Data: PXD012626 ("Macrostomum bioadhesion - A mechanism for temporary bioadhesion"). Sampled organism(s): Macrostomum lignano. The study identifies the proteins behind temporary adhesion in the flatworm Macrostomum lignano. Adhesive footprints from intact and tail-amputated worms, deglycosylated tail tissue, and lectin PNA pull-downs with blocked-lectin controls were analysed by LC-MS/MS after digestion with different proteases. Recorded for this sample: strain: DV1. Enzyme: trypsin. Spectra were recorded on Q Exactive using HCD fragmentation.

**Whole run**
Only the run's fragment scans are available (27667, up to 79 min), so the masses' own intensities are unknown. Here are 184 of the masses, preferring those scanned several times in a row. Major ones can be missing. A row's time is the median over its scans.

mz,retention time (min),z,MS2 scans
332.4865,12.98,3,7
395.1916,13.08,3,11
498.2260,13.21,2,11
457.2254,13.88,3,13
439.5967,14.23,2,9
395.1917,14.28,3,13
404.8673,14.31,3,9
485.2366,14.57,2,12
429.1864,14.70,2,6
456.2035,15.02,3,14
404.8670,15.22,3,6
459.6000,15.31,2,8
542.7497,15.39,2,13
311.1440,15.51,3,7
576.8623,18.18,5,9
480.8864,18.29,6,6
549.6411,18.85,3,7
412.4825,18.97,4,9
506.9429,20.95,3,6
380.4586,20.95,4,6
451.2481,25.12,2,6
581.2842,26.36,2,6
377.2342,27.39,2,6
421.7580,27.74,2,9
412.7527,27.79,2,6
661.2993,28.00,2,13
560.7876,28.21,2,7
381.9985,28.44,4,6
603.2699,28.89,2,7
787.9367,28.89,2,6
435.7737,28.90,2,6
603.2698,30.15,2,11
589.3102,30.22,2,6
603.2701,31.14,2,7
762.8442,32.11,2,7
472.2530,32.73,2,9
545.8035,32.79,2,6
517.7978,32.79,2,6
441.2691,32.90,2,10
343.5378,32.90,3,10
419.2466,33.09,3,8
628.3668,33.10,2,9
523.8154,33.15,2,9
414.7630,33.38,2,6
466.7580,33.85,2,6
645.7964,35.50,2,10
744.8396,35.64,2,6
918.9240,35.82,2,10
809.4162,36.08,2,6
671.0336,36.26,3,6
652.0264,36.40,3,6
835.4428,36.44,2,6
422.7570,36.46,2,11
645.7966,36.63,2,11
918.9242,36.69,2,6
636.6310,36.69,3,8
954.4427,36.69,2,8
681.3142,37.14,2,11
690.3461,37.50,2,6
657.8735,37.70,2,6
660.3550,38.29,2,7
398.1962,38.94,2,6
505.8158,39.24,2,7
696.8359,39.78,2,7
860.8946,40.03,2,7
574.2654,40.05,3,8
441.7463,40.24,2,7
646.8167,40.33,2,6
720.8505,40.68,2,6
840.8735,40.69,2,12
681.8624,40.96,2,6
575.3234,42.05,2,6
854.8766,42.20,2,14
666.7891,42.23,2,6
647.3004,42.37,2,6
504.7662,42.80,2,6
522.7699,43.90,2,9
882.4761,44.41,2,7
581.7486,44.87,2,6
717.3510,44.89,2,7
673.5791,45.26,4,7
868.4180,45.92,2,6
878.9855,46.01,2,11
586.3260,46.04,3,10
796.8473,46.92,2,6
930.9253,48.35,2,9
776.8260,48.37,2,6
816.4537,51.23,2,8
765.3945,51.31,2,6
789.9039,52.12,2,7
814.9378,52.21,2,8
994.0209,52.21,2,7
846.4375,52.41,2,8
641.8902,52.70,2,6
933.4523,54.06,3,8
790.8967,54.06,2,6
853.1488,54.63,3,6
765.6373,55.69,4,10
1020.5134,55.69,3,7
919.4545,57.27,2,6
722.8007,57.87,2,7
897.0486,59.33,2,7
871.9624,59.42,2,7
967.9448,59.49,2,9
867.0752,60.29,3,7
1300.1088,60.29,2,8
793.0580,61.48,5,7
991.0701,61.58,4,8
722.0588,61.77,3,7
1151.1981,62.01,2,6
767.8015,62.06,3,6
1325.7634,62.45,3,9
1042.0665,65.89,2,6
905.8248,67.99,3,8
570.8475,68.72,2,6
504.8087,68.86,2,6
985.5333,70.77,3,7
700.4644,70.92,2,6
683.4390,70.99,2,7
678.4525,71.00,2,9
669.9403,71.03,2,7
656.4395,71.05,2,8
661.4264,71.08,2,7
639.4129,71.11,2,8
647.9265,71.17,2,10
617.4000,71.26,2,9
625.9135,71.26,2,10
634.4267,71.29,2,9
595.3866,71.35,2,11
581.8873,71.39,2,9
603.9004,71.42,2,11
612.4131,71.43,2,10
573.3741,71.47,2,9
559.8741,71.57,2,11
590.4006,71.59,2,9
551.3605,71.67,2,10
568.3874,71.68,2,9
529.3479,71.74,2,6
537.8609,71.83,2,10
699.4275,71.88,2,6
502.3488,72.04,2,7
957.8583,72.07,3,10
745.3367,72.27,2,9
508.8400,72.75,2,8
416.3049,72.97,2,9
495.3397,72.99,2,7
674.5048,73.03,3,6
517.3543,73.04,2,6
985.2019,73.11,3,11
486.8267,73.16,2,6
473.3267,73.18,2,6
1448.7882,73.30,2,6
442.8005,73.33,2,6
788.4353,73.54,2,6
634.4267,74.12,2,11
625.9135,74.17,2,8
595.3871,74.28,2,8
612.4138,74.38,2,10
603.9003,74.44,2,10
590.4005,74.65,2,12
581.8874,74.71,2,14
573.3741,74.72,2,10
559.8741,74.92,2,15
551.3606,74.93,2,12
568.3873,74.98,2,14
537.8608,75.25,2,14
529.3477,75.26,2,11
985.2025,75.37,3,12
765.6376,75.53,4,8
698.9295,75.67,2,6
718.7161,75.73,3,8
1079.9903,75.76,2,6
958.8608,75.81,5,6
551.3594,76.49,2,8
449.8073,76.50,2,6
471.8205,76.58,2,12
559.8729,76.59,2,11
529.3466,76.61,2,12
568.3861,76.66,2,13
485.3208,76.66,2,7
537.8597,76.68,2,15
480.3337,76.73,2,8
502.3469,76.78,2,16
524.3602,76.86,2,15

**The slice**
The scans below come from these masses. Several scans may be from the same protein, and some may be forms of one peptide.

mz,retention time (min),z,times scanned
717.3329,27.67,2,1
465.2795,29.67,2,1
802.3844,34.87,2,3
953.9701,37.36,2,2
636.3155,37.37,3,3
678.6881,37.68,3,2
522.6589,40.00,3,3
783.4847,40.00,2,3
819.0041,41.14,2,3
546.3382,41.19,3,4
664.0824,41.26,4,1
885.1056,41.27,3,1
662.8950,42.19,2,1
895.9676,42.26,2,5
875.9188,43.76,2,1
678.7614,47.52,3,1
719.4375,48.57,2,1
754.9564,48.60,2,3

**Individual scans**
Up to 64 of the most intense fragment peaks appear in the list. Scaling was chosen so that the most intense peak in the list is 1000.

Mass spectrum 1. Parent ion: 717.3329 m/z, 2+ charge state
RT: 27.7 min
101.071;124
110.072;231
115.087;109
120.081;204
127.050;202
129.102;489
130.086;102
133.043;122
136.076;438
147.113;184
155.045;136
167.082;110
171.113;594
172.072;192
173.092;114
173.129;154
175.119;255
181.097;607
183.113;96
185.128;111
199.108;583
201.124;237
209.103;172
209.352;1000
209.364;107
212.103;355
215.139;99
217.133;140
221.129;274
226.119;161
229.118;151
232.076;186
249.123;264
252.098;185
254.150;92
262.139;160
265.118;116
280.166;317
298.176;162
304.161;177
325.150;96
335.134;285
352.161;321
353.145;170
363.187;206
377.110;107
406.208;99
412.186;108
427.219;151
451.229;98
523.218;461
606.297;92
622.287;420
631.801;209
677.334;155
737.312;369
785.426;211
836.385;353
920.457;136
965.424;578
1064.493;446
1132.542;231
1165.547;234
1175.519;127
What each peak is: {"y1 +K": 147.113, "y2 +D": 262.139, "y3 +T": 363.187, "y4 +C[Carbamidomethyl]": 523.218, "y5 +V": 622.287, "y6 +D": 737.312, "y7 +V": 836.385, "y8 +E": 965.424, "y9 +V": 1064.493, "y10 +T": 1165.547, "y11++ +P": 631.801, "b2 +GN": 172.072, "y1-H2O": 129.102, "y1-NH3": 130.086, "b2-NH3": 155.045, "b3-NH3": 252.098, "b4-H2O": 352.161, "b4-NH3": 353.145, "b5-H2O": 451.229, "internal-PTV-H2O": 280.166, "internal-PTV": 298.176, "internal-C[Carbamidomethyl]TD": 377.110, "internal-PTVE": 427.219, "Imm-C(cam)": 133.043}
Top hit: GNPTVEVDVC[Carbamidomethyl]TDK
Confidence: near certain, 99%
Other possibilities: none close
From: Enolase (A0A1I8GJC7)

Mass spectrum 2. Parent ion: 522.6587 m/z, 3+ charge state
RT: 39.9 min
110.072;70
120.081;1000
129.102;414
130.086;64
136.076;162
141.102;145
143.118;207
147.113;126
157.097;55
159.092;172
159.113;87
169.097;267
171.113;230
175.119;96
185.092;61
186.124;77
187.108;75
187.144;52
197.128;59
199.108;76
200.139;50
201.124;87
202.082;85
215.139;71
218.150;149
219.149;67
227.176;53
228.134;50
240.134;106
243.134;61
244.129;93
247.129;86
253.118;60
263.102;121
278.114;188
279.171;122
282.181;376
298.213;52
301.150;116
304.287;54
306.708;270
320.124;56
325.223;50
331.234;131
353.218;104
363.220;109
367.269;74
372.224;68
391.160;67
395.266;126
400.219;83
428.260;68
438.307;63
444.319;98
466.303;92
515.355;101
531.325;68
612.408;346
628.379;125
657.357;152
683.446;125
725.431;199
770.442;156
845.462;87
What each peak is: {"y1 +K": 147.113, "y2 +A": 218.150, "y3 +L": 331.234, "y4 +L": 444.319, "y5 +A": 515.355, "y6 +P": 612.408, "y6++": 306.708, "y7 +A": 683.446, "b2 +VS": 187.108, "b3 +N": 301.150, "b4 +V": 400.219, "b6 +KE": 657.357, "b7 +I": 770.442, "y1-H2O": 129.102, "y1-NH3": 130.086, "y2-H2O": 200.139, "y2-NH3": 201.124, "y14-NH3++": 725.431, "b2-H2O": 169.097, "a2": 159.113, "a4": 372.224, "internal-APA": 240.134, "internal-IAP": 282.181, "internal-IIA": 298.213, "internal-IAPA": 353.218, "internal-IIAP": 395.266, "internal-PALLA": 466.303}
Top hit: VSNVKEIIAPALLAK
Confidence: near certain, 99%
Other possibilities: none close
From: Enolase (A0A1I8GJC7)

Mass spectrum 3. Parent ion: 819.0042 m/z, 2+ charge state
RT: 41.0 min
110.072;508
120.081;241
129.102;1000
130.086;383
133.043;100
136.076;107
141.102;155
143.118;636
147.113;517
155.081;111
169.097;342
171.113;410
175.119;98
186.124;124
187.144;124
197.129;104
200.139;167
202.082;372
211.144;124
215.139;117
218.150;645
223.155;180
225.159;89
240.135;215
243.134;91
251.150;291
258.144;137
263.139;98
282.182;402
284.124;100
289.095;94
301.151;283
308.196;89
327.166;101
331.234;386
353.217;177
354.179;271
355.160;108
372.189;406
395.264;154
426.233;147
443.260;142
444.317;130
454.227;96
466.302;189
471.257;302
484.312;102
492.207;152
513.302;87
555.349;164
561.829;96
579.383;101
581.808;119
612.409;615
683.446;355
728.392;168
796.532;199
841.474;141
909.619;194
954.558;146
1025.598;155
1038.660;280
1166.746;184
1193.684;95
Against scan 2, this peptide measures about 71.04 Da heavier. Recurring here: scan 2's y1, y2, y3, y4, y6 and y7. Shifted by that mass: that scan's b2 to 258.144 (b3 here), b3 to 372.189 (b4 here), b4 to 471.257 (b5 here), b6 to 728.392 (b7 here), b7 to 841.474 (b8 here).
What each peak is: {"y1 +K": 147.113, "y2 +A": 218.150, "y3 +L": 331.234, "y4 +L": 444.317, "y6 +PA": 612.409, "y7 +A": 683.446, "y8 +I": 796.532, "y9 +I": 909.619, "y10 +E": 1038.660, "y11 +K": 1166.746, "b2 +AV": 171.113, "b3 +S": 258.144, "b4 +N": 372.189, "b5 +V": 471.257, "b7 +KE": 728.392, "b8 +I": 841.474, "b9 +I": 954.558, "b10 +A": 1025.598, "b10++": 513.302, "b11++ +P": 561.829, "b12 +A": 1193.684, "y1-H2O": 129.102, "y1-NH3": 130.086, "y2-H2O": 200.139, "b3-H2O": 240.135, "b4-H2O": 354.179, "b4-NH3": 355.160, "b5-NH3": 454.227, "a2": 143.118, "a5": 443.260, "internal-AP-CO": 141.102, "internal-AP": 169.097, "internal-SN": 202.082, "internal-EI-CO": 215.139, "internal-EI": 243.134, "internal-IAP": 282.182, "internal-VSN": 301.151, "internal-IAPA": 353.217, "internal-IIAP": 395.264, "internal-PALLA": 466.302, "internal-KEII": 484.312}
Top hit: AVSNVKEIIAPALLAK
Confidence: near certain, 99%
Other possibilities: none close
From: Enolase (A0A1I8GJC7)

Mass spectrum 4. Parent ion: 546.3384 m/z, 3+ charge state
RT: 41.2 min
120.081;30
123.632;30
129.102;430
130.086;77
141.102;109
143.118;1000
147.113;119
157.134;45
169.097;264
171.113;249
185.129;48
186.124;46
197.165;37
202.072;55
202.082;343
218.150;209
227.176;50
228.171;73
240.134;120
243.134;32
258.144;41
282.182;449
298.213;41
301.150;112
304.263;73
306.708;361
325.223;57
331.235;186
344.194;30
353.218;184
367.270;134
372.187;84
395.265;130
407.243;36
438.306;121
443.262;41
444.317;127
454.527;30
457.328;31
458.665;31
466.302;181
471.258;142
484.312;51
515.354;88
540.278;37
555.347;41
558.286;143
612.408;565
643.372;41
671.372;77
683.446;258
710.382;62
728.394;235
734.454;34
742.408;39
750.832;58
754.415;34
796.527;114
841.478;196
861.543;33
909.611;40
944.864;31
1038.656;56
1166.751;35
Same neutral mass as scan 3, at another charge and at about the same time. The peaks in common include that scan's y3, y4, y6, y7, y8, y9, y10 and y11.
What each peak is: {"y1 +K": 147.113, "y2 +A": 218.150, "y3 +L": 331.235, "y4 +L": 444.317, "y5 +A": 515.354, "y6 +P": 612.408, "y6++": 306.708, "y7 +A": 683.446, "y8 +I": 796.527, "y9 +I": 909.611, "y10 +E": 1038.656, "y11 +K": 1166.751, "b2 +AV": 171.113, "b3 +S": 258.144, "b4 +N": 372.187, "b5 +V": 471.258, "b7 +KE": 728.394, "b8 +I": 841.478, "y1-H2O": 129.102, "y1-NH3": 130.086, "b3-H2O": 240.134, "b7-H2O": 710.382, "a2": 143.118, "a4": 344.194, "a5": 443.262, "internal-AP-CO": 141.102, "internal-IA-CO": 157.134, "internal-AP": 169.097, "internal-IA": 185.129, "internal-SN": 202.082, "internal-II": 227.176, "internal-VK": 228.171, "internal-EI": 243.134, "internal-IAP": 282.182, "internal-IIA": 298.213, "internal-VSN": 301.150, "internal-IAPA": 353.218, "internal-IIAP": 395.265, "internal-PALLA": 466.302, "internal-KEII": 484.312}
Top hit: AVSNVKEIIAPALLAK
Confidence: near certain, 99%
Other possibilities: none close
From: Enolase (A0A1I8GJC7)

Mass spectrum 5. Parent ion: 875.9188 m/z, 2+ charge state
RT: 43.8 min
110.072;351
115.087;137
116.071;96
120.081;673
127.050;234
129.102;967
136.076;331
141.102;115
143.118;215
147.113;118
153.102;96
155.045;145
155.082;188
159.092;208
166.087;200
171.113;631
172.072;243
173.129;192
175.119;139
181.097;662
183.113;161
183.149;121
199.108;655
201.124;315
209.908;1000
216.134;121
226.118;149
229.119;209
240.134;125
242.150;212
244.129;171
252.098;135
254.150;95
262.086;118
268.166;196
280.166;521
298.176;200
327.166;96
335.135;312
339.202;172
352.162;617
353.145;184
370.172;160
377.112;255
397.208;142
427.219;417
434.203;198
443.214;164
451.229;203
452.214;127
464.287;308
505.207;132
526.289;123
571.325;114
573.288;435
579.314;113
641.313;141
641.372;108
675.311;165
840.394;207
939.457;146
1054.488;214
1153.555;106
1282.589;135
Relative to scan 1, the neutral mass is about 317.17 Da heavier. The peaks in common include that scan's b2. Shifted by that mass: scan 1's y1 to 464.287 (y4 here), y2 to 579.314 (y5 here), y4 to 840.394 (y7 here), y5 to 939.457 (y8 here), y6 to 1054.488 (y9 here).
What each peak is: {"y1 +F": 166.087, "y4 +KGL": 464.287, "y5 +D": 579.314, "y7 +C[Carbamidomethyl]T": 840.394, "y8 +V": 939.457, "y9 +D": 1054.488, "y10 +V": 1153.555, "y11 +E": 1282.589, "b2 +GN": 172.072, "b4 +PT": 370.172, "b2-NH3": 155.045, "b3-NH3": 252.098, "b4-H2O": 352.162, "b4-NH3": 353.145, "b5-H2O": 451.229, "b5-NH3": 452.214, "internal-PTV-H2O": 280.166, "internal-PTV": 298.176, "internal-C[Carbamidomethyl]TD": 377.112, "internal-PTVE": 427.219, "internal-VEVD": 443.214, "internal-C[Carbamidomethyl]TDK": 505.207, "internal-PTVEV": 526.289, "internal-PTVEVD": 641.313, "Imm-F": 120.081}
Top hit: GNPTVEVDVC[Carbamidomethyl]TDKGLF
Confidence: near certain, 99%
Other possibilities: none close
From: Enolase (A0A1I8GJC7)

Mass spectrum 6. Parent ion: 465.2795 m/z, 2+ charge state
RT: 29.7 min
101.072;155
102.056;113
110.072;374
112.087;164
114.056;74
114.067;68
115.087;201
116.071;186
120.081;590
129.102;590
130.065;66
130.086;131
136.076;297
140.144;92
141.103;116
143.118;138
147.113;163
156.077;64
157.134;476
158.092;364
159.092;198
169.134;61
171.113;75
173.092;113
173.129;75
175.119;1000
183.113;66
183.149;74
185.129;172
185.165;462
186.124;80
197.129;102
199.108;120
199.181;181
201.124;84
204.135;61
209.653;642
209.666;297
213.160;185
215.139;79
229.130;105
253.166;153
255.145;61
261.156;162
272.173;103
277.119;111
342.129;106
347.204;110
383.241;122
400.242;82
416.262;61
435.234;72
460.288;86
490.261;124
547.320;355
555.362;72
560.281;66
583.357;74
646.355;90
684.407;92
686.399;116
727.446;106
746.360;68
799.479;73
What each peak is: {"y1 +R": 175.119, "y3 +TA": 347.204, "y4 +I": 460.288, "y5 +S": 547.320, "b1 +[Acetyl]-A": 114.056, "b3 +LR": 383.241, "b5 +SI": 583.357, "b6 +T": 684.407, "y1-NH3": 158.092, "y2-NH3": 229.130, "y6-NH3": 686.399, "y7-NH3": 799.479, "y7-NH3++": 400.242, "a5": 555.362, "Imm-R-NH3": 112.087}
Top hit: [Acetyl]-ALRSITAR
Confidence: near certain, 99%
Other possibilities: none close
From: Enolase (A0A1I8GJC7)

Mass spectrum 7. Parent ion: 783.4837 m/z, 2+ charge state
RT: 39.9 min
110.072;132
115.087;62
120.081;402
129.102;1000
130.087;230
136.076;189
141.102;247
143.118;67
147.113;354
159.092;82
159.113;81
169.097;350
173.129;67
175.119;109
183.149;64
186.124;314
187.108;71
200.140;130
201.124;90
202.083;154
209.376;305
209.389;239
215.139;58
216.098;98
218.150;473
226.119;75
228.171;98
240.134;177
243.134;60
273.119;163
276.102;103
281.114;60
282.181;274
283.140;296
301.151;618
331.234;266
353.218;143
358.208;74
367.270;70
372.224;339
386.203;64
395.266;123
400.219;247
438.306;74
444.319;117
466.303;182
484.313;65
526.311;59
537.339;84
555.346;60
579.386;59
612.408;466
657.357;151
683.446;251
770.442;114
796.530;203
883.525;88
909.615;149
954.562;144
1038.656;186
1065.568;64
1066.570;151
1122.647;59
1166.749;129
The same neutral mass as scan 2, in a different charge state and at about the same time. The peaks in common include that scan's b6, b7, y1, y2, y3, y4, y6 and y7.
What each peak is: {"y1 +K": 147.113, "y2 +A": 218.150, "y3 +L": 331.234, "y4 +L": 444.319, "y6 +PA": 612.408, "y7 +A": 683.446, "y8 +I": 796.530, "y9 +I": 909.615, "y10 +E": 1038.656, "y11 +K": 1166.749, "b2 +VS": 187.108, "b3 +N": 301.151, "b4 +V": 400.219, "b6 +KE": 657.357, "b7 +I": 770.442, "b8 +I": 883.525, "b9 +A": 954.562, "b10++ +P": 526.311, "b11 +A": 1122.647, "y1-H2O": 129.102, "y1-NH3": 130.087, "y2-H2O": 200.140, "y2-NH3": 201.124, "b2-H2O": 169.097, "b3-H2O": 283.140, "a2": 159.113, "a4": 372.224, "internal-SN": 202.083, "internal-EI-CO": 215.139, "internal-VK": 228.171, "internal-APA": 240.134, "internal-EI": 243.134, "internal-IAP": 282.181, "internal-IAPA": 353.218, "internal-IIAP": 395.266, "internal-PALLA": 466.303, "internal-KEII": 484.313}
Top hit: VSNVKEIIAPALLAK
Confidence: near certain, 99%
Other possibilities: none close
From: Enolase (A0A1I8GJC7)

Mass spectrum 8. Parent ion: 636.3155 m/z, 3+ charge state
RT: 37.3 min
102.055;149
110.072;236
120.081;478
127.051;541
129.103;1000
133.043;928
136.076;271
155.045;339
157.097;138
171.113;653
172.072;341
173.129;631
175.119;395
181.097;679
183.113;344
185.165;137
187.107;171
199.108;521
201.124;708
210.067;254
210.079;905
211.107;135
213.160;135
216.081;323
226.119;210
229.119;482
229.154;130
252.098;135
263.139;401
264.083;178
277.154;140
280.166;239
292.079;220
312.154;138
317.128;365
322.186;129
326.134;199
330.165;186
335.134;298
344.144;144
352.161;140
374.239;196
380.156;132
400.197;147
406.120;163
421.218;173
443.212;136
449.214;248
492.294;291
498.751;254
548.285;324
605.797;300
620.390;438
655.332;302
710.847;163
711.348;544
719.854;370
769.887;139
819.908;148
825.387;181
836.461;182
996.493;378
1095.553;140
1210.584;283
Relative to scan 5, this peptide measures about 156.10 Da heavier. Recurring here: that scan's b2. Shifted by that mass: that scan's y1 to 322.186 (y2 here), y4 to 620.390 (y5 here), y7 to 996.493 (y8 here), y8 to 1095.553 (y9 here), y9 to 1210.584 (y10 here).
What each peak is: {"y1 +R": 175.119, "y2 +F": 322.186, "y4 +GL": 492.294, "y5 +K": 620.390, "y7 +TD": 836.461, "y8 +C[Carbamidomethyl]": 996.493, "y8++": 498.751, "y9 +V": 1095.553, "y9++": 548.285, "y10 +D": 1210.584, "y10++": 605.797, "y11++ +V": 655.332, "y12++ +E": 719.854, "y14++ +TV": 819.908, "b2 +GN": 172.072, "y12-H2O++": 710.847, "y12-NH3++": 711.348, "b2-NH3": 155.045, "b3-NH3": 252.098, "b4-H2O": 352.161, "internal-TVE-H2O": 312.154, "internal-EVD-H2O": 326.134, "internal-TVE": 330.165, "internal-EVD": 344.144, "internal-VEVD": 443.212, "Imm-E": 102.055, "Imm-F": 120.081, "Imm-C(cam)": 133.043}
Top hit: GNPTVEVDVC[Carbamidomethyl]TDKGLFR
Confidence: near certain, 99%
Other possibilities: none close
From: Enolase (A0A1I8GJC7)

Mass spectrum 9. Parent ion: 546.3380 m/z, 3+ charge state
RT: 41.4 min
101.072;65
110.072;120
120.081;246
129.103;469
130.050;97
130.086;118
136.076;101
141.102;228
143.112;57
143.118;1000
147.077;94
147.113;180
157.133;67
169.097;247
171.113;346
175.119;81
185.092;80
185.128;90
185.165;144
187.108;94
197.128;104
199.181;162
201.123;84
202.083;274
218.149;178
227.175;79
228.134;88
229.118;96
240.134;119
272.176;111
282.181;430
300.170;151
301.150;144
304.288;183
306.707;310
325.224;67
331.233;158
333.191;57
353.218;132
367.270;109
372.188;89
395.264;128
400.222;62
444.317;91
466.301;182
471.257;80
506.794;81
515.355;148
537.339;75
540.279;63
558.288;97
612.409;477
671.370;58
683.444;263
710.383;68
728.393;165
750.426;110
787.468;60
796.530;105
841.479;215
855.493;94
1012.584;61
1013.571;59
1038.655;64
Same precursor as scan 4 and at about the same time. The peaks in common include scan 4's y3, y4, y5, y6, y6++, y7, y8 and y10.
What each peak is: {"y1 +K": 147.113, "y2 +A": 218.149, "y3 +L": 331.233, "y4 +L": 444.317, "y5 +A": 515.355, "y6 +P": 612.409, "y6++": 306.707, "y7 +A": 683.444, "y8 +I": 796.530, "y10 +EI": 1038.655, "b2 +AV": 171.113, "b4 +SN": 372.188, "b5 +V": 471.257, "b7 +KE": 728.393, "b8 +I": 841.479, "y1-H2O": 129.103, "y1-NH3": 130.086, "y2-NH3": 201.123, "b3-H2O": 240.134, "b7-H2O": 710.383, "a2": 143.118, "internal-AP-CO": 141.102, "internal-IA-CO": 157.133, "internal-AP": 169.097, "internal-IA": 185.128, "internal-VS": 187.108, "internal-II-CO": 199.181, "internal-SN": 202.083, "internal-II": 227.175, "internal-IAP": 282.181, "internal-VSN": 301.150, "internal-IAPA": 353.218, "internal-IIAP": 395.264, "internal-VSNV": 400.222, "internal-PALLA": 466.301}
Top hit: AVSNVKEIIAPALLAK
Confidence: near certain, 99%
Other possibilities: none close
From: Enolase (A0A1I8GJC7)

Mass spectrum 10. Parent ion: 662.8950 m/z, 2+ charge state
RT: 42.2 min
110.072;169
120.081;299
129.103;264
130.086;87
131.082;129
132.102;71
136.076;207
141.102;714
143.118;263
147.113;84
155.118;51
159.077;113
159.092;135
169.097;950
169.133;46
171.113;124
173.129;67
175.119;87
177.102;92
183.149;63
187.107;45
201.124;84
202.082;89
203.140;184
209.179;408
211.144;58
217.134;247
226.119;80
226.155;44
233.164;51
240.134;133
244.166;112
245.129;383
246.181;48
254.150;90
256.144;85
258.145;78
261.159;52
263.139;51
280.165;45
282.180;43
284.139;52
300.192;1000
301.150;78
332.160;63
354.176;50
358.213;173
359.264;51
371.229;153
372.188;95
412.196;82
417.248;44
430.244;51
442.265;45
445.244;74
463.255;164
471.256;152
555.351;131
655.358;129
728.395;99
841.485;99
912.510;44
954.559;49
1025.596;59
Against scan 9, this peptide measures about 312.22 Da lighter. Shared peaks include scan 9's b2, b4, b5, b7 and b8. Moved by the same mass: that scan's y4 to 132.102 (y1 here), y5 to 203.140 (y2 here), y6 to 300.192 (y3 here), y7 to 371.229 (y4 here).
What each peak is: {"y1 +L": 132.102, "y2 +A": 203.140, "y3 +P": 300.192, "y4 +A": 371.229, "b2 +AV": 171.113, "b3 +S": 258.145, "b4 +N": 372.188, "b5 +V": 471.256, "b7 +KE": 728.395, "b8 +I": 841.485, "b9 +I": 954.559, "b10 +A": 1025.596, "y3-H2O": 282.180, "b3-H2O": 240.134, "b4-H2O": 354.176, "a2": 143.118, "internal-VSN": 301.150}
Top hit: AVSNVKEIIAPAL
Confidence: near certain, 99%
Other possibilities: none close
From: Enolase (A0A1I8GJC7)

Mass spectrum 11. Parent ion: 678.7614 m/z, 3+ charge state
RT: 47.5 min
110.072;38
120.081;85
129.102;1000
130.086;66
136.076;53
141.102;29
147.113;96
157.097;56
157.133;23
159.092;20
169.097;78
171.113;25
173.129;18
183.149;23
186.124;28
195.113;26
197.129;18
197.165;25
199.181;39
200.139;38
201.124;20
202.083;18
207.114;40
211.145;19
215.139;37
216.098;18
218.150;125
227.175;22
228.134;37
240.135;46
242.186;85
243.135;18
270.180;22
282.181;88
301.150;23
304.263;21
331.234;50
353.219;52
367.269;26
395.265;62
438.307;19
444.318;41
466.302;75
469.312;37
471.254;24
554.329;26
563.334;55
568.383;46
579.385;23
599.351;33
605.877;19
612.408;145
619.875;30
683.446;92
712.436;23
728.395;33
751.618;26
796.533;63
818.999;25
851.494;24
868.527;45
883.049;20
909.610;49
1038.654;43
Relative to scan 3, this peptide measures about 397.27 Da heavier. Shared peaks include scan 3's y2, y3, y4, y6, y7, y8, y9 and y10. Shifted by that mass: scan 3's b2 to 568.383 (b6 here), b5 to 868.527 (b9 here).
What each peak is: {"y1 +K": 147.113, "y2 +A": 218.150, "y3 +L": 331.234, "y4 +L": 444.318, "y6 +PA": 612.408, "y7 +A": 683.446, "y8 +I": 796.533, "y9 +I": 909.610, "y10 +E": 1038.654, "y16++": 818.999, "y17++ +K": 883.049, "b2 +GV": 157.097, "b3 +L": 270.180, "b5 +KA": 469.312, "b6 +V": 568.383, "b9 +SNV": 868.527, "b11++ +KE": 563.334, "b12++ +I": 619.875, "y1-NH3": 130.086, "y2-H2O": 200.139, "y2-NH3": 201.124, "b9-NH3": 851.494, "b11-H2O++": 554.329, "a2": 129.102, "a3": 242.186, "internal-AP-CO": 141.102, "internal-AP": 169.097, "internal-AV": 171.113, "internal-II-CO": 199.181, "internal-SN": 202.083, "internal-EI-CO": 215.139, "internal-II": 227.175, "internal-APA": 240.135, "internal-EI": 243.135, "internal-IAP": 282.181, "internal-VSN": 301.150, "internal-IAPA": 353.219, "internal-IIAP": 395.265, "internal-PALLA": 466.302, "internal-NVKE": 471.254}
Top hit: GVLKAVSNVKEIIAPALLAK
Confidence: near certain, 99%
Other possibilities: none close
From: Enolase (A0A1I8GJC7)

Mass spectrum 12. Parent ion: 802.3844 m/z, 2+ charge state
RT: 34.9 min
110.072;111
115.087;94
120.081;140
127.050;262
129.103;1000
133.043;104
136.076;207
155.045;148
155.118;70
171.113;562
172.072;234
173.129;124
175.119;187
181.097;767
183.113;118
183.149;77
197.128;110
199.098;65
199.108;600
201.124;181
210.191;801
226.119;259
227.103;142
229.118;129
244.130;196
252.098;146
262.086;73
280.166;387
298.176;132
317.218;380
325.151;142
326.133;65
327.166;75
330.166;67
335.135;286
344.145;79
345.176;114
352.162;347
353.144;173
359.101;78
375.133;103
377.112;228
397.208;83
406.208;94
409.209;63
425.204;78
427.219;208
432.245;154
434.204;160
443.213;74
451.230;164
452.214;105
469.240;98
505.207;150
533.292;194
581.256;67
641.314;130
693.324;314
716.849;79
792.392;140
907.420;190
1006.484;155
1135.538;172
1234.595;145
Compared with scan 5, this peptide measures about 147.07 Da lighter. Recurring here: scan 5's b2. Shifted by that mass: that scan's y4 to 317.218 (y3 here), y5 to 432.245 (y4 here), y7 to 693.324 (y6 here), y8 to 792.392 (y7 here), y9 to 907.420 (y8 here).
What each peak is: {"y3 +KGL": 317.218, "y4 +D": 432.245, "y5 +T": 533.292, "y6 +C[Carbamidomethyl]": 693.324, "y7 +V": 792.392, "y8 +D": 907.420, "y9 +V": 1006.484, "y10 +E": 1135.538, "y11 +V": 1234.595, "y13++ +PT": 716.849, "b2 +GN": 172.072, "b5 +PTV": 469.240, "y2-H2O": 171.113, "b2-NH3": 155.045, "b3-NH3": 252.098, "b4-H2O": 352.162, "b4-NH3": 353.144, "b5-H2O": 451.230, "b5-NH3": 452.214, "b6-NH3": 581.256, "internal-PTV-H2O": 280.166, "internal-PTV": 298.176, "internal-EVD-H2O": 326.133, "internal-TDK-H2O": 327.166, "internal-TVE": 330.166, "internal-EVD": 344.145, "internal-TDK": 345.176, "internal-C[Carbamidomethyl]TD-H2O": 359.101, "internal-DVC[Carbamidomethyl]": 375.133, "internal-C[Carbamidomethyl]TD": 377.112, "internal-PTVE": 427.219, "internal-VEVD": 443.213, "internal-C[Carbamidomethyl]TDK": 505.207, "internal-PTVEVD": 641.314, "Imm-C(cam)": 133.043}
Top hit: GNPTVEVDVC[Carbamidomethyl]TDKGL
Confidence: near certain, 99%
Other possibilities: none close
From: Enolase (A0A1I8GJC7)

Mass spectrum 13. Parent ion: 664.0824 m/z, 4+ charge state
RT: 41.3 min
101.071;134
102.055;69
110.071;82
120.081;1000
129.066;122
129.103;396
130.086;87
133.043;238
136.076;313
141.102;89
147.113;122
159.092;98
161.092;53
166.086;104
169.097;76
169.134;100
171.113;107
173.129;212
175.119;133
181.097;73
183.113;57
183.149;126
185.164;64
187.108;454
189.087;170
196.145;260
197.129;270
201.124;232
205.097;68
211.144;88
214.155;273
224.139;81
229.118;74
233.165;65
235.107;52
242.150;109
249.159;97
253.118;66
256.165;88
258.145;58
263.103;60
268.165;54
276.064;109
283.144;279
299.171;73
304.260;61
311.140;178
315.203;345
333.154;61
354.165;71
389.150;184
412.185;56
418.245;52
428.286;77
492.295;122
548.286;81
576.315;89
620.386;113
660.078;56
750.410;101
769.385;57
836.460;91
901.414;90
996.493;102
Compared with scan 8, the neutral mass is about 746.38 Da heavier. The peaks in common include that scan's y1, y4, y5, y7, y8 and y9++.
What each peak is: {"y1 +R": 175.119, "y4 +GLF": 492.295, "y5 +K": 620.386, "y7 +TD": 836.460, "y8 +C[Carbamidomethyl]": 996.493, "y9++ +V": 548.286, "y13++": 769.385, "b2 +QI": 242.150, "y3-NH3": 418.245, "b2-H2O": 224.139, "b8-NH3": 901.414, "a1": 101.071, "a2": 214.155, "Imm-E": 102.055, "Imm-F": 120.081, "Imm-C(cam)": 133.043}
Top hit: QIFDSRGNPTVEVDVC[Carbamidomethyl]TDKGLFR
Confidence: very likely, 90%
Other possibilities: none close
From: Enolase (A0A1I8GJC7)

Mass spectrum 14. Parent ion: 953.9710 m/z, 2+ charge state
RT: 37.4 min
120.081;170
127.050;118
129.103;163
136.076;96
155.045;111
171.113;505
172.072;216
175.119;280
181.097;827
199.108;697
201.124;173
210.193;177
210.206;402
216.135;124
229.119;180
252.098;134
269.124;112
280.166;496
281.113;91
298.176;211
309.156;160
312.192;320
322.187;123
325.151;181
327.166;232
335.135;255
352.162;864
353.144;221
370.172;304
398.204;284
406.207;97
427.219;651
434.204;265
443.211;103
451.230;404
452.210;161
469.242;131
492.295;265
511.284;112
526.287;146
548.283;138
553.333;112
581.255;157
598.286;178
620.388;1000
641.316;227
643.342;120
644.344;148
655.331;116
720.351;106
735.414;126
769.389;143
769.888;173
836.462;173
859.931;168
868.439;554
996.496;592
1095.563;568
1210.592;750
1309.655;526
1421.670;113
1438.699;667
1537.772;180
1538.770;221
Same neutral mass as scan 8, at another charge and at about the same time. The peaks in common include scan 8's y4, y5, y7, y8, y9, y9++, y10 and y11++.
What each peak is: {"y1 +R": 175.119, "y2 +F": 322.187, "y4 +GL": 492.295, "y5 +K": 620.388, "y6 +D": 735.414, "y7 +T": 836.462, "y8 +C[Carbamidomethyl]": 996.496, "y9 +V": 1095.563, "y9++": 548.283, "y10 +D": 1210.592, "y11 +V": 1309.655, "y11++": 655.331, "y12 +E": 1438.699, "y13 +V": 1537.772, "y13++": 769.389, "y15++ +PT": 868.439, "b2 +GN": 172.072, "b3 +P": 269.124, "b4 +T": 370.172, "b5 +V": 469.242, "b6 +E": 598.286, "y12-NH3": 1421.670, "y15-NH3++": 859.931, "b2-NH3": 155.045, "b3-NH3": 252.098, "b4-H2O": 352.162, "b4-NH3": 353.144, "b5-H2O": 451.230, "b5-NH3": 452.210, "b6-NH3": 581.255, "internal-GL": 171.113, "internal-PT-H2O": 181.097, "internal-PT": 199.108, "internal-TV": 201.124, "internal-VE": 229.119, "internal-PTV-H2O": 280.166, "internal-PTV": 298.176, "internal-PTVE": 427.219, "internal-VEVD": 443.211, "internal-PTVEV": 526.287, "internal-PTVEVD": 641.316, "Imm-F": 120.081, "y13++ 13C": 769.888, "y13 13C": 1538.770}
Top hit: GNPTVEVDVC[Carbamidomethyl]TDKGLFR
Confidence: near certain, 99%
Other possibilities: none close
From: Enolase (A0A1I8GJC7)

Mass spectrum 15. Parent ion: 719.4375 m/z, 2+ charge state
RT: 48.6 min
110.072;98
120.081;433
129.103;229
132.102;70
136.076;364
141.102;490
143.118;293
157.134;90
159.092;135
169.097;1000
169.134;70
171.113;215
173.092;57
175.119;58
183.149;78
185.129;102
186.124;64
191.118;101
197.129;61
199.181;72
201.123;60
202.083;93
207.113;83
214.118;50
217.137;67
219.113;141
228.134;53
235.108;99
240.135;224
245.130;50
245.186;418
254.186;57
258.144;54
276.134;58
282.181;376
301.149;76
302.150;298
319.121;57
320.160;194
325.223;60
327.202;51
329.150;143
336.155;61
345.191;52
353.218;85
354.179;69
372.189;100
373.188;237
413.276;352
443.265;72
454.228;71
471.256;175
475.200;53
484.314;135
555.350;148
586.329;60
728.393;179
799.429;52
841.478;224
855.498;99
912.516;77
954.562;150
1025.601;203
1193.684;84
Relative to scan 10, the neutral mass is about 113.09 Da heavier. The peaks in common include scan 10's b3, b4, b5, b7, b8, b9, b10 and y1. Moved by the same mass: scan 10's y3 to 413.276 (y4 here), y4 to 484.314 (y5 here).
What each peak is: {"y1 +L": 132.102, "y2 +L": 245.186, "y4 +PA": 413.276, "y5 +A": 484.314, "b2 +AV": 171.113, "b3 +S": 258.144, "b4 +N": 372.189, "b5 +V": 471.256, "b7 +KE": 728.393, "b8 +I": 841.478, "b9 +I": 954.562, "b10 +A": 1025.601, "b12 +PA": 1193.684, "b3-H2O": 240.135, "b4-H2O": 354.179, "b5-NH3": 454.228, "a2": 143.118, "internal-IAP": 282.181, "internal-VSN": 301.149, "internal-IAPA": 353.218}
Top hit: AVSNVKEIIAPALL
Confidence: near certain, 99%
Other possibilities: none close
From: Enolase (A0A1I8GJC7)

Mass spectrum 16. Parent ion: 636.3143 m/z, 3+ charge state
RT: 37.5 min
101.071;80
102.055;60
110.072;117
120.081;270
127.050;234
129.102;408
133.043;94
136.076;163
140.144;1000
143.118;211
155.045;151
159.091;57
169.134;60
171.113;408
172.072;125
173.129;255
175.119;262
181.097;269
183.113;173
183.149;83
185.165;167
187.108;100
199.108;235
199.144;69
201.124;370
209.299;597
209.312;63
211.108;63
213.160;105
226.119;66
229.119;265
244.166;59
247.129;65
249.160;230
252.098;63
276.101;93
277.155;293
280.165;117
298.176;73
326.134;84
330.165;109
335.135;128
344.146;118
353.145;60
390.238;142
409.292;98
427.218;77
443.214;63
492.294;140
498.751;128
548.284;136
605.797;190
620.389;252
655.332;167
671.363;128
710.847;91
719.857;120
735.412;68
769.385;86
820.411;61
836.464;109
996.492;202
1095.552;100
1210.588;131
Same precursor as scan 8 and at about the same time. Recurring here: that scan's y8, y8++, y9, y9++, y10, y10++, y11++ and y12++.
What each peak is: {"y1 +R": 175.119, "y4 +GLF": 492.294, "y5 +K": 620.389, "y6 +D": 735.412, "y7 +T": 836.464, "y8 +C[Carbamidomethyl]": 996.492, "y8++": 498.751, "y9 +V": 1095.552, "y9++": 548.284, "y10 +D": 1210.588, "y10++": 605.797, "y11++ +V": 655.332, "y12++ +E": 719.857, "y13++ +V": 769.385, "b2 +GN": 172.072, "y12-H2O++": 710.847, "b2-NH3": 155.045, "b3-NH3": 252.098, "b4-NH3": 353.145, "internal-PTV-H2O": 280.165, "internal-PTV": 298.176, "internal-EVD-H2O": 326.134, "internal-TVE": 330.165, "internal-EVD": 344.146, "internal-PTVE": 427.218, "internal-VEVD": 443.214, "Imm-E": 102.055, "Imm-F": 120.081, "Imm-C(cam)": 133.043}
Top hit: GNPTVEVDVC[Carbamidomethyl]TDKGLFR
Confidence: near certain, 99%
Other possibilities: none close
From: Enolase (A0A1I8GJC7)

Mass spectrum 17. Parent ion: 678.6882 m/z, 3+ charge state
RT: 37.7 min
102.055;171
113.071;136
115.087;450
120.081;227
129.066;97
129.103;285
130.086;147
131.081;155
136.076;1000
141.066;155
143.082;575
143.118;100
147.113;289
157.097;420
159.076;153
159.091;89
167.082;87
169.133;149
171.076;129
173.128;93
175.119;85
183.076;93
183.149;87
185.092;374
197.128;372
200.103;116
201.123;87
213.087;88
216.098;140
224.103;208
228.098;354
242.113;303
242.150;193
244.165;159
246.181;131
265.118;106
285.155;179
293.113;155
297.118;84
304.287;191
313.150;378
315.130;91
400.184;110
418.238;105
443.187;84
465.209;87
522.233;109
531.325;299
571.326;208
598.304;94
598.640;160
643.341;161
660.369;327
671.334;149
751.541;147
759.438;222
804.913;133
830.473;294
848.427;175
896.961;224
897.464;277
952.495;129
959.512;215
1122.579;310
What each peak is: {"y1 +K": 147.113, "y3 +RD": 418.238, "y4 +L": 531.325, "y5 +E": 660.369, "y6 +V": 759.438, "y7 +A": 830.473, "y8 +E": 959.512, "y9 +Y": 1122.579, "y15++": 804.913, "y16++ +S": 848.427, "y17++ +P": 896.961, "y17+++": 598.304, "b2 +AA": 143.082, "b3 +V": 242.150, "y1-H2O": 129.103, "y1-NH3": 130.086, "y5-NH3": 643.341, "a2": 115.087, "internal-SGA": 216.098, "internal-PSG-H2O": 224.103, "internal-PSG": 242.113, "internal-PSGA": 313.150, "internal-PSGAS": 400.184, "Imm-E": 102.055, "Imm-Y": 136.076, "y17+++ 13C": 598.640, "y17++ 13C": 897.464}
Top hit: AAVPSGASTGIYEAVELRDK
Confidence: near certain, 99%
Other possibilities: none close
From: Enolase (A0A1I8GJC7)

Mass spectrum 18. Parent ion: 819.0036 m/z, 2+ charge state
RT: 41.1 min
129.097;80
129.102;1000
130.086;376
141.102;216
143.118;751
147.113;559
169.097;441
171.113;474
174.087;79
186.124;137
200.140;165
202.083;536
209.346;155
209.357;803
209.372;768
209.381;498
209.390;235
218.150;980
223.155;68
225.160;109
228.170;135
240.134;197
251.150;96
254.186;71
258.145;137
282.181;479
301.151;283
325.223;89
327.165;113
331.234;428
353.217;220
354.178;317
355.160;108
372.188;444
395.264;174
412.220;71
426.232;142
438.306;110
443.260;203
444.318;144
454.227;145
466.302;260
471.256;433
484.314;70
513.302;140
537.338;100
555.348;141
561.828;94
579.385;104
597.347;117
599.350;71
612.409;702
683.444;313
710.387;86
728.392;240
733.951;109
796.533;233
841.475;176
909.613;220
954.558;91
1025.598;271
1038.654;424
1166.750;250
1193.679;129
The same neutral mass as scan 9, in a different charge state and at about the same time. Shared peaks include scan 9's y1, y2, y3, y4, y6, y7, y8 and y10.
What each peak is: {"y1 +K": 147.113, "y2 +A": 218.150, "y3 +L": 331.234, "y4 +L": 444.318, "y6 +PA": 612.409, "y7 +A": 683.444, "y8 +I": 796.533, "y9 +I": 909.613, "y10 +E": 1038.654, "y11 +K": 1166.750, "y14++ +SNV": 733.951, "b2 +AV": 171.113, "b3 +S": 258.145, "b4 +N": 372.188, "b5 +V": 471.256, "b6 +K": 599.350, "b7 +E": 728.392, "b8 +I": 841.475, "b9 +I": 954.558, "b10 +A": 1025.598, "b10++": 513.302, "b11++ +P": 561.828, "b12 +A": 1193.679, "b12++": 597.347, "y1-H2O": 129.102, "y1-NH3": 130.086, "y2-H2O": 200.140, "b3-H2O": 240.134, "b4-H2O": 354.178, "b4-NH3": 355.160, "b5-NH3": 454.227, "b7-H2O": 710.387, "a2": 143.118, "a5": 443.260, "internal-AP-CO": 141.102, "internal-AP": 169.097, "internal-SN-CO": 174.087, "internal-SN": 202.083, "internal-VK": 228.170, "internal-IAP": 282.181, "internal-VSN": 301.151, "internal-IAPA": 353.217, "internal-IIAP": 395.264, "internal-PALLA": 466.302, "internal-KEII": 484.314}
Top hit: AVSNVKEIIAPALLAK
Confidence: near certain, 99%
Other possibilities: none close
From: Enolase (A0A1I8GJC7)

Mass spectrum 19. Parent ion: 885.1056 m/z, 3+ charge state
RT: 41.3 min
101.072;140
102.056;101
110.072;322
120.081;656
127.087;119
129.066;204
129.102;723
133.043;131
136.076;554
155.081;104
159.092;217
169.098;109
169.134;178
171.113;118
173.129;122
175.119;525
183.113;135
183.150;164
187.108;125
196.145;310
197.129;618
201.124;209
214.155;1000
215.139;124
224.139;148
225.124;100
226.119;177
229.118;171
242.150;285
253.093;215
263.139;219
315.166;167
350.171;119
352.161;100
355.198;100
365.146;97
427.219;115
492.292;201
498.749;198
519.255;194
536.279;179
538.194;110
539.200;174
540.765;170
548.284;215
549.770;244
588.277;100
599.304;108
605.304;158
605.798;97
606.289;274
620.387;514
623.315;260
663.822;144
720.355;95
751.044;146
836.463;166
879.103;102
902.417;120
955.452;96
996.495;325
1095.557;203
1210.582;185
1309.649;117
The same neutral mass as scan 13, at another charge and at about the same time. Recurring here: scan 13's b2, y1, y4, y5, y7, y8 and y9++.
What each peak is: {"y1 +R": 175.119, "y4 +GLF": 492.292, "y5 +K": 620.387, "y7 +TD": 836.463, "y8 +C[Carbamidomethyl]": 996.495, "y8++": 498.749, "y9 +V": 1095.557, "y9++": 548.284, "y10 +D": 1210.582, "y10++": 605.798, "y11 +V": 1309.649, "b2 +QI": 242.150, "b2-H2O": 224.139, "b2-NH3": 225.124, "b10-H2O++": 549.770, "b11-H2O++": 599.304, "b12-H2O++": 663.822, "a1": 101.072, "a2": 214.155, "precursor-H2O+++": 879.103, "internal-GL": 171.113, "internal-TV-CO": 173.129, "internal-TV-H2O": 183.113, "internal-TV": 201.124, "internal-VE": 229.118, "internal-PTVE": 427.219, "Imm-E": 102.056, "Imm-F": 120.081, "Imm-C(cam)": 133.043}
Top hit: QIFDSRGNPTVEVDVC[Carbamidomethyl]TDKGLFR
Confidence: very likely, 90%
Other possibilities: none close
From: Enolase (A0A1I8GJC7)

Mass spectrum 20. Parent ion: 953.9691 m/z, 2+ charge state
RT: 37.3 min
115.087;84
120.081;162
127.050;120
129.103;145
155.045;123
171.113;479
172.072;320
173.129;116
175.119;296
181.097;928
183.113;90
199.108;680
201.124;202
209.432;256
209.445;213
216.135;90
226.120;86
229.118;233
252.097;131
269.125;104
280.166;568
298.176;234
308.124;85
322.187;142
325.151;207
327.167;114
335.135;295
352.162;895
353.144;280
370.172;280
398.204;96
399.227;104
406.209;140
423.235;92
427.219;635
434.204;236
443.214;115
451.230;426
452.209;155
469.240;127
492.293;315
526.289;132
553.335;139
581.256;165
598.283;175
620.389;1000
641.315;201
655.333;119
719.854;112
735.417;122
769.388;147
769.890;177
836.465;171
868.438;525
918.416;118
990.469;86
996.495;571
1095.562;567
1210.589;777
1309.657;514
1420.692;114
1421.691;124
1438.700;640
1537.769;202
The same neutral mass as scan 8, in a different charge state and at about the same time. The peaks in common include that scan's y4, y5, y7, y8, y9, y10, y11++ and y12++.
What each peak is: {"y1 +R": 175.119, "y2 +F": 322.187, "y4 +GL": 492.293, "y5 +K": 620.389, "y6 +D": 735.417, "y7 +T": 836.465, "y8 +C[Carbamidomethyl]": 996.495, "y9 +V": 1095.562, "y10 +D": 1210.589, "y11 +V": 1309.657, "y11++": 655.333, "y12 +E": 1438.700, "y12++": 719.854, "y13 +V": 1537.769, "y13++": 769.388, "y15++ +PT": 868.438, "b2 +GN": 172.072, "b3 +P": 269.125, "b4 +T": 370.172, "b5 +V": 469.240, "b6 +E": 598.283, "y12-H2O": 1420.692, "b2-NH3": 155.045, "b3-NH3": 252.097, "b4-H2O": 352.162, "b4-NH3": 353.144, "b5-H2O": 451.230, "b5-NH3": 452.209, "b6-NH3": 581.256, "internal-GL": 171.113, "internal-TV-CO": 173.129, "internal-PT-H2O": 181.097, "internal-TV-H2O": 183.113, "internal-PT": 199.108, "internal-TV": 201.124, "internal-VE": 229.118, "internal-PTV-H2O": 280.166, "internal-PTV": 298.176, "internal-PTVE": 427.219, "internal-VEVD": 443.214, "internal-PTVEV": 526.289, "internal-PTVEVD": 641.315, "Imm-F": 120.081, "y13++ 13C": 769.890, "y12-H2O 13C": 1421.691}
Top hit: GNPTVEVDVC[Carbamidomethyl]TDKGLFR
Confidence: near certain, 99%
Other possibilities: none close
From: Enolase (A0A1I8GJC7)

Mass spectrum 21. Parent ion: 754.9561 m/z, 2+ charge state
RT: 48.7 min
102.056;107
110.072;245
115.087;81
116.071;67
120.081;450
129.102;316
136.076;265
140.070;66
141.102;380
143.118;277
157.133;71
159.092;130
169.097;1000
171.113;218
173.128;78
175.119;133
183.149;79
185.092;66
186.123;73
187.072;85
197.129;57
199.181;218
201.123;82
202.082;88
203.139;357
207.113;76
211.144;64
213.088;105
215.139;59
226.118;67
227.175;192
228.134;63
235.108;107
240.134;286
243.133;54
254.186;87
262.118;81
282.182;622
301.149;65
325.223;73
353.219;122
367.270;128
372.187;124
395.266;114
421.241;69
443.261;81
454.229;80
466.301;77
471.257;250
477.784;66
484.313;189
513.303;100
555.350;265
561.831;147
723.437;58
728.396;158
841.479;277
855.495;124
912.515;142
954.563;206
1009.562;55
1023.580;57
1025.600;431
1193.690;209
Against scan 15, this peptide measures about 71.04 Da heavier. Shared peaks include scan 15's b2, b4, b5, b7, b8, b9, b10 and b12. Moved by the same mass: that scan's y1 to 203.139 (y2 here), y4 to 484.313 (y5 here), y5 to 555.350 (y6 here).
What each peak is: {"y2 +LA": 203.139, "y5 +PAL": 484.313, "y6 +A": 555.350, "b2 +AV": 171.113, "b4 +SN": 372.187, "b5 +V": 471.257, "b7 +KE": 728.396, "b8 +I": 841.479, "b8++": 421.241, "b9 +I": 954.563, "b9++": 477.784, "b10 +A": 1025.600, "b10++": 513.303, "b11++ +P": 561.831, "b12 +A": 1193.690, "b3-H2O": 240.134, "b5-NH3": 454.229, "a2": 143.118, "a5": 443.261, "internal-IAP": 282.182, "internal-VSN": 301.149, "internal-IAPA": 353.219, "internal-IIAP": 395.266, "Imm-E": 102.056}
Top hit: AVSNVKEIIAPALLA
Confidence: near certain, 99%
Other possibilities: none close
From: Enolase (A0A1I8GJC7)

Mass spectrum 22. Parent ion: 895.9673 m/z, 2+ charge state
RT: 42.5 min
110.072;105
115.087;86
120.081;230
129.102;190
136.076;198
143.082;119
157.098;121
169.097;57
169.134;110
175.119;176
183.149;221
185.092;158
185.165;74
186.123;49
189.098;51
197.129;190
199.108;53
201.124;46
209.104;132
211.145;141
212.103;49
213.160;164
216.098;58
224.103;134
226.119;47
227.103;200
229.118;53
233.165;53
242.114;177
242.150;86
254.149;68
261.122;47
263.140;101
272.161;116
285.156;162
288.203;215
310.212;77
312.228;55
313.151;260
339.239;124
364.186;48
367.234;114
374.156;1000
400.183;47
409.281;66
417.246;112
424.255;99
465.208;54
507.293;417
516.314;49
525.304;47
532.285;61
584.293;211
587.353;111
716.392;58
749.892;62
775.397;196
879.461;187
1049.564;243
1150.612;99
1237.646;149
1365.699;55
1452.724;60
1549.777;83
Relative to scan 17, the neutral mass is about 243.12 Da lighter. The peaks in common include that scan's b2 and b3. Shifted by that mass: that scan's y3 to 175.119 (y1 here), y4 to 288.203 (y2 here), y5 to 417.246 (y3 here), y6 to 516.314 (y4 here), y7 to 587.353 (y5 here).
What each peak is: {"y1 +R": 175.119, "y2 +L": 288.203, "y3 +E": 417.246, "y4 +V": 516.314, "y5 +A": 587.353, "y6 +E": 716.392, "y7 +Y": 879.461, "y9 +GI": 1049.564, "y10 +T": 1150.612, "y11 +S": 1237.646, "y13 +GA": 1365.699, "y14 +S": 1452.724, "y15 +P": 1549.777, "y15++": 775.397, "b2 +AA": 143.082, "b3 +V": 242.150, "a2": 115.087, "internal-SGA": 216.098, "internal-PSG-H2O": 224.103, "internal-PSG": 242.114, "internal-TGI-H2O": 254.149, "internal-TGI": 272.161, "internal-PSGA": 313.151, "internal-PSGAS": 400.183, "Imm-Y": 136.076}
Top hit: AAVPSGASTGIYEAVELR
Confidence: near certain, 99%
Other possibilities: none close
From: Enolase (A0A1I8GJC7)

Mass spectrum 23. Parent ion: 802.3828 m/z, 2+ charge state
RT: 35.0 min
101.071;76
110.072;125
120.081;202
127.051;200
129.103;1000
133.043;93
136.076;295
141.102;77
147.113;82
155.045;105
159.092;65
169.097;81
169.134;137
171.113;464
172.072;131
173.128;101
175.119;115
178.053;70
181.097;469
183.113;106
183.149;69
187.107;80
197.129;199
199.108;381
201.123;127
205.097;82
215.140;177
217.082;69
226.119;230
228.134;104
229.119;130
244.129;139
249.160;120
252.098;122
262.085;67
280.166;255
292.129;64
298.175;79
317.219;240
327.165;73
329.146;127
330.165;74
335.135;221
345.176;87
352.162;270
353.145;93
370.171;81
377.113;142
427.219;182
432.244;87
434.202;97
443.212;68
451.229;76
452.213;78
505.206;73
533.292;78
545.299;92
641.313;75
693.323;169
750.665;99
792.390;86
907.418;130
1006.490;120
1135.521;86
The same precursor as scan 12 and at about the same time. Recurring here: scan 12's y3, y4, y5, y6, y7, y8, y9 and y10.
What each peak is: {"y3 +KGL": 317.219, "y4 +D": 432.244, "y5 +T": 533.292, "y6 +C[Carbamidomethyl]": 693.323, "y7 +V": 792.390, "y8 +D": 907.418, "y9 +V": 1006.490, "y10 +E": 1135.521, "b2 +GN": 172.072, "b4 +PT": 370.171, "y2-H2O": 171.113, "b2-NH3": 155.045, "b3-NH3": 252.098, "b4-H2O": 352.162, "b4-NH3": 353.145, "b5-H2O": 451.229, "b5-NH3": 452.213, "internal-PTV-H2O": 280.166, "internal-PTV": 298.175, "internal-TDK-H2O": 327.165, "internal-TVE": 330.165, "internal-TDK": 345.176, "internal-C[Carbamidomethyl]TD": 377.113, "internal-PTVE": 427.219, "internal-VEVD": 443.212, "internal-C[Carbamidomethyl]TDK": 505.206, "internal-PTVEVD": 641.313, "Imm-C(cam)": 133.043}
Top hit: GNPTVEVDVC[Carbamidomethyl]TDKGL
Confidence: near certain, 99%
Other possibilities: none close
From: Enolase (A0A1I8GJC7)

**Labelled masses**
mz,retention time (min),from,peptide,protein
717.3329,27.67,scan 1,GNPTVEVDVC[Carbamidomethyl]TDK,Enolase (A0A1I8GJC7)
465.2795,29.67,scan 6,[Acetyl]-ALRSITAR,Enolase (A0A1I8GJC7)
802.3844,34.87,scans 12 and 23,GNPTVEVDVC[Carbamidomethyl]TDKGL,Enolase (A0A1I8GJC7)
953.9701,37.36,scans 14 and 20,GNPTVEVDVC[Carbamidomethyl]TDKGLFR,Enolase (A0A1I8GJC7)
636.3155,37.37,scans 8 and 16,GNPTVEVDVC[Carbamidomethyl]TDKGLFR,Enolase (A0A1I8GJC7)
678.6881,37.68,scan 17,AAVPSGASTGIYEAVELRDK,Enolase (A0A1I8GJC7)
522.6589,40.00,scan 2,VSNVKEIIAPALLAK,Enolase (A0A1I8GJC7)
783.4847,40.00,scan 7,VSNVKEIIAPALLAK,Enolase (A0A1I8GJC7)
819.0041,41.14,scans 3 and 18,AVSNVKEIIAPALLAK,Enolase (A0A1I8GJC7)
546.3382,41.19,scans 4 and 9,AVSNVKEIIAPALLAK,Enolase (A0A1I8GJC7)
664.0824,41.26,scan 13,QIFDSRGNPTVEVDVC[Carbamidomethyl]TDKGLFR,Enolase (A0A1I8GJC7)
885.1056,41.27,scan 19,QIFDSRGNPTVEVDVC[Carbamidomethyl]TDKGLFR,Enolase (A0A1I8GJC7)
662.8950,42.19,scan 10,AVSNVKEIIAPAL,Enolase (A0A1I8GJC7)
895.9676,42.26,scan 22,AAVPSGASTGIYEAVELR,Enolase (A0A1I8GJC7)
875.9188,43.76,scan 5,GNPTVEVDVC[Carbamidomethyl]TDKGLF,Enolase (A0A1I8GJC7)
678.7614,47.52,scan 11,GVLKAVSNVKEIIAPALLAK,Enolase (A0A1I8GJC7)
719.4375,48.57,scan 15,AVSNVKEIIAPALL,Enolase (A0A1I8GJC7)
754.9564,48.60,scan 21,AVSNVKEIIAPALLA,Enolase (A0A1I8GJC7)

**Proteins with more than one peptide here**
- Scans 1, 2, 3, 4, 5, 6, 7, 8, 9, 10, 11, 12, 13, 14, 15, 16, 17, 18, 19, 20, 21, 22 and 23: 14 peptides of Enolase (A0A1I8GJC7). These scans cover residues 2-52 and 60-79 of its 433 residues.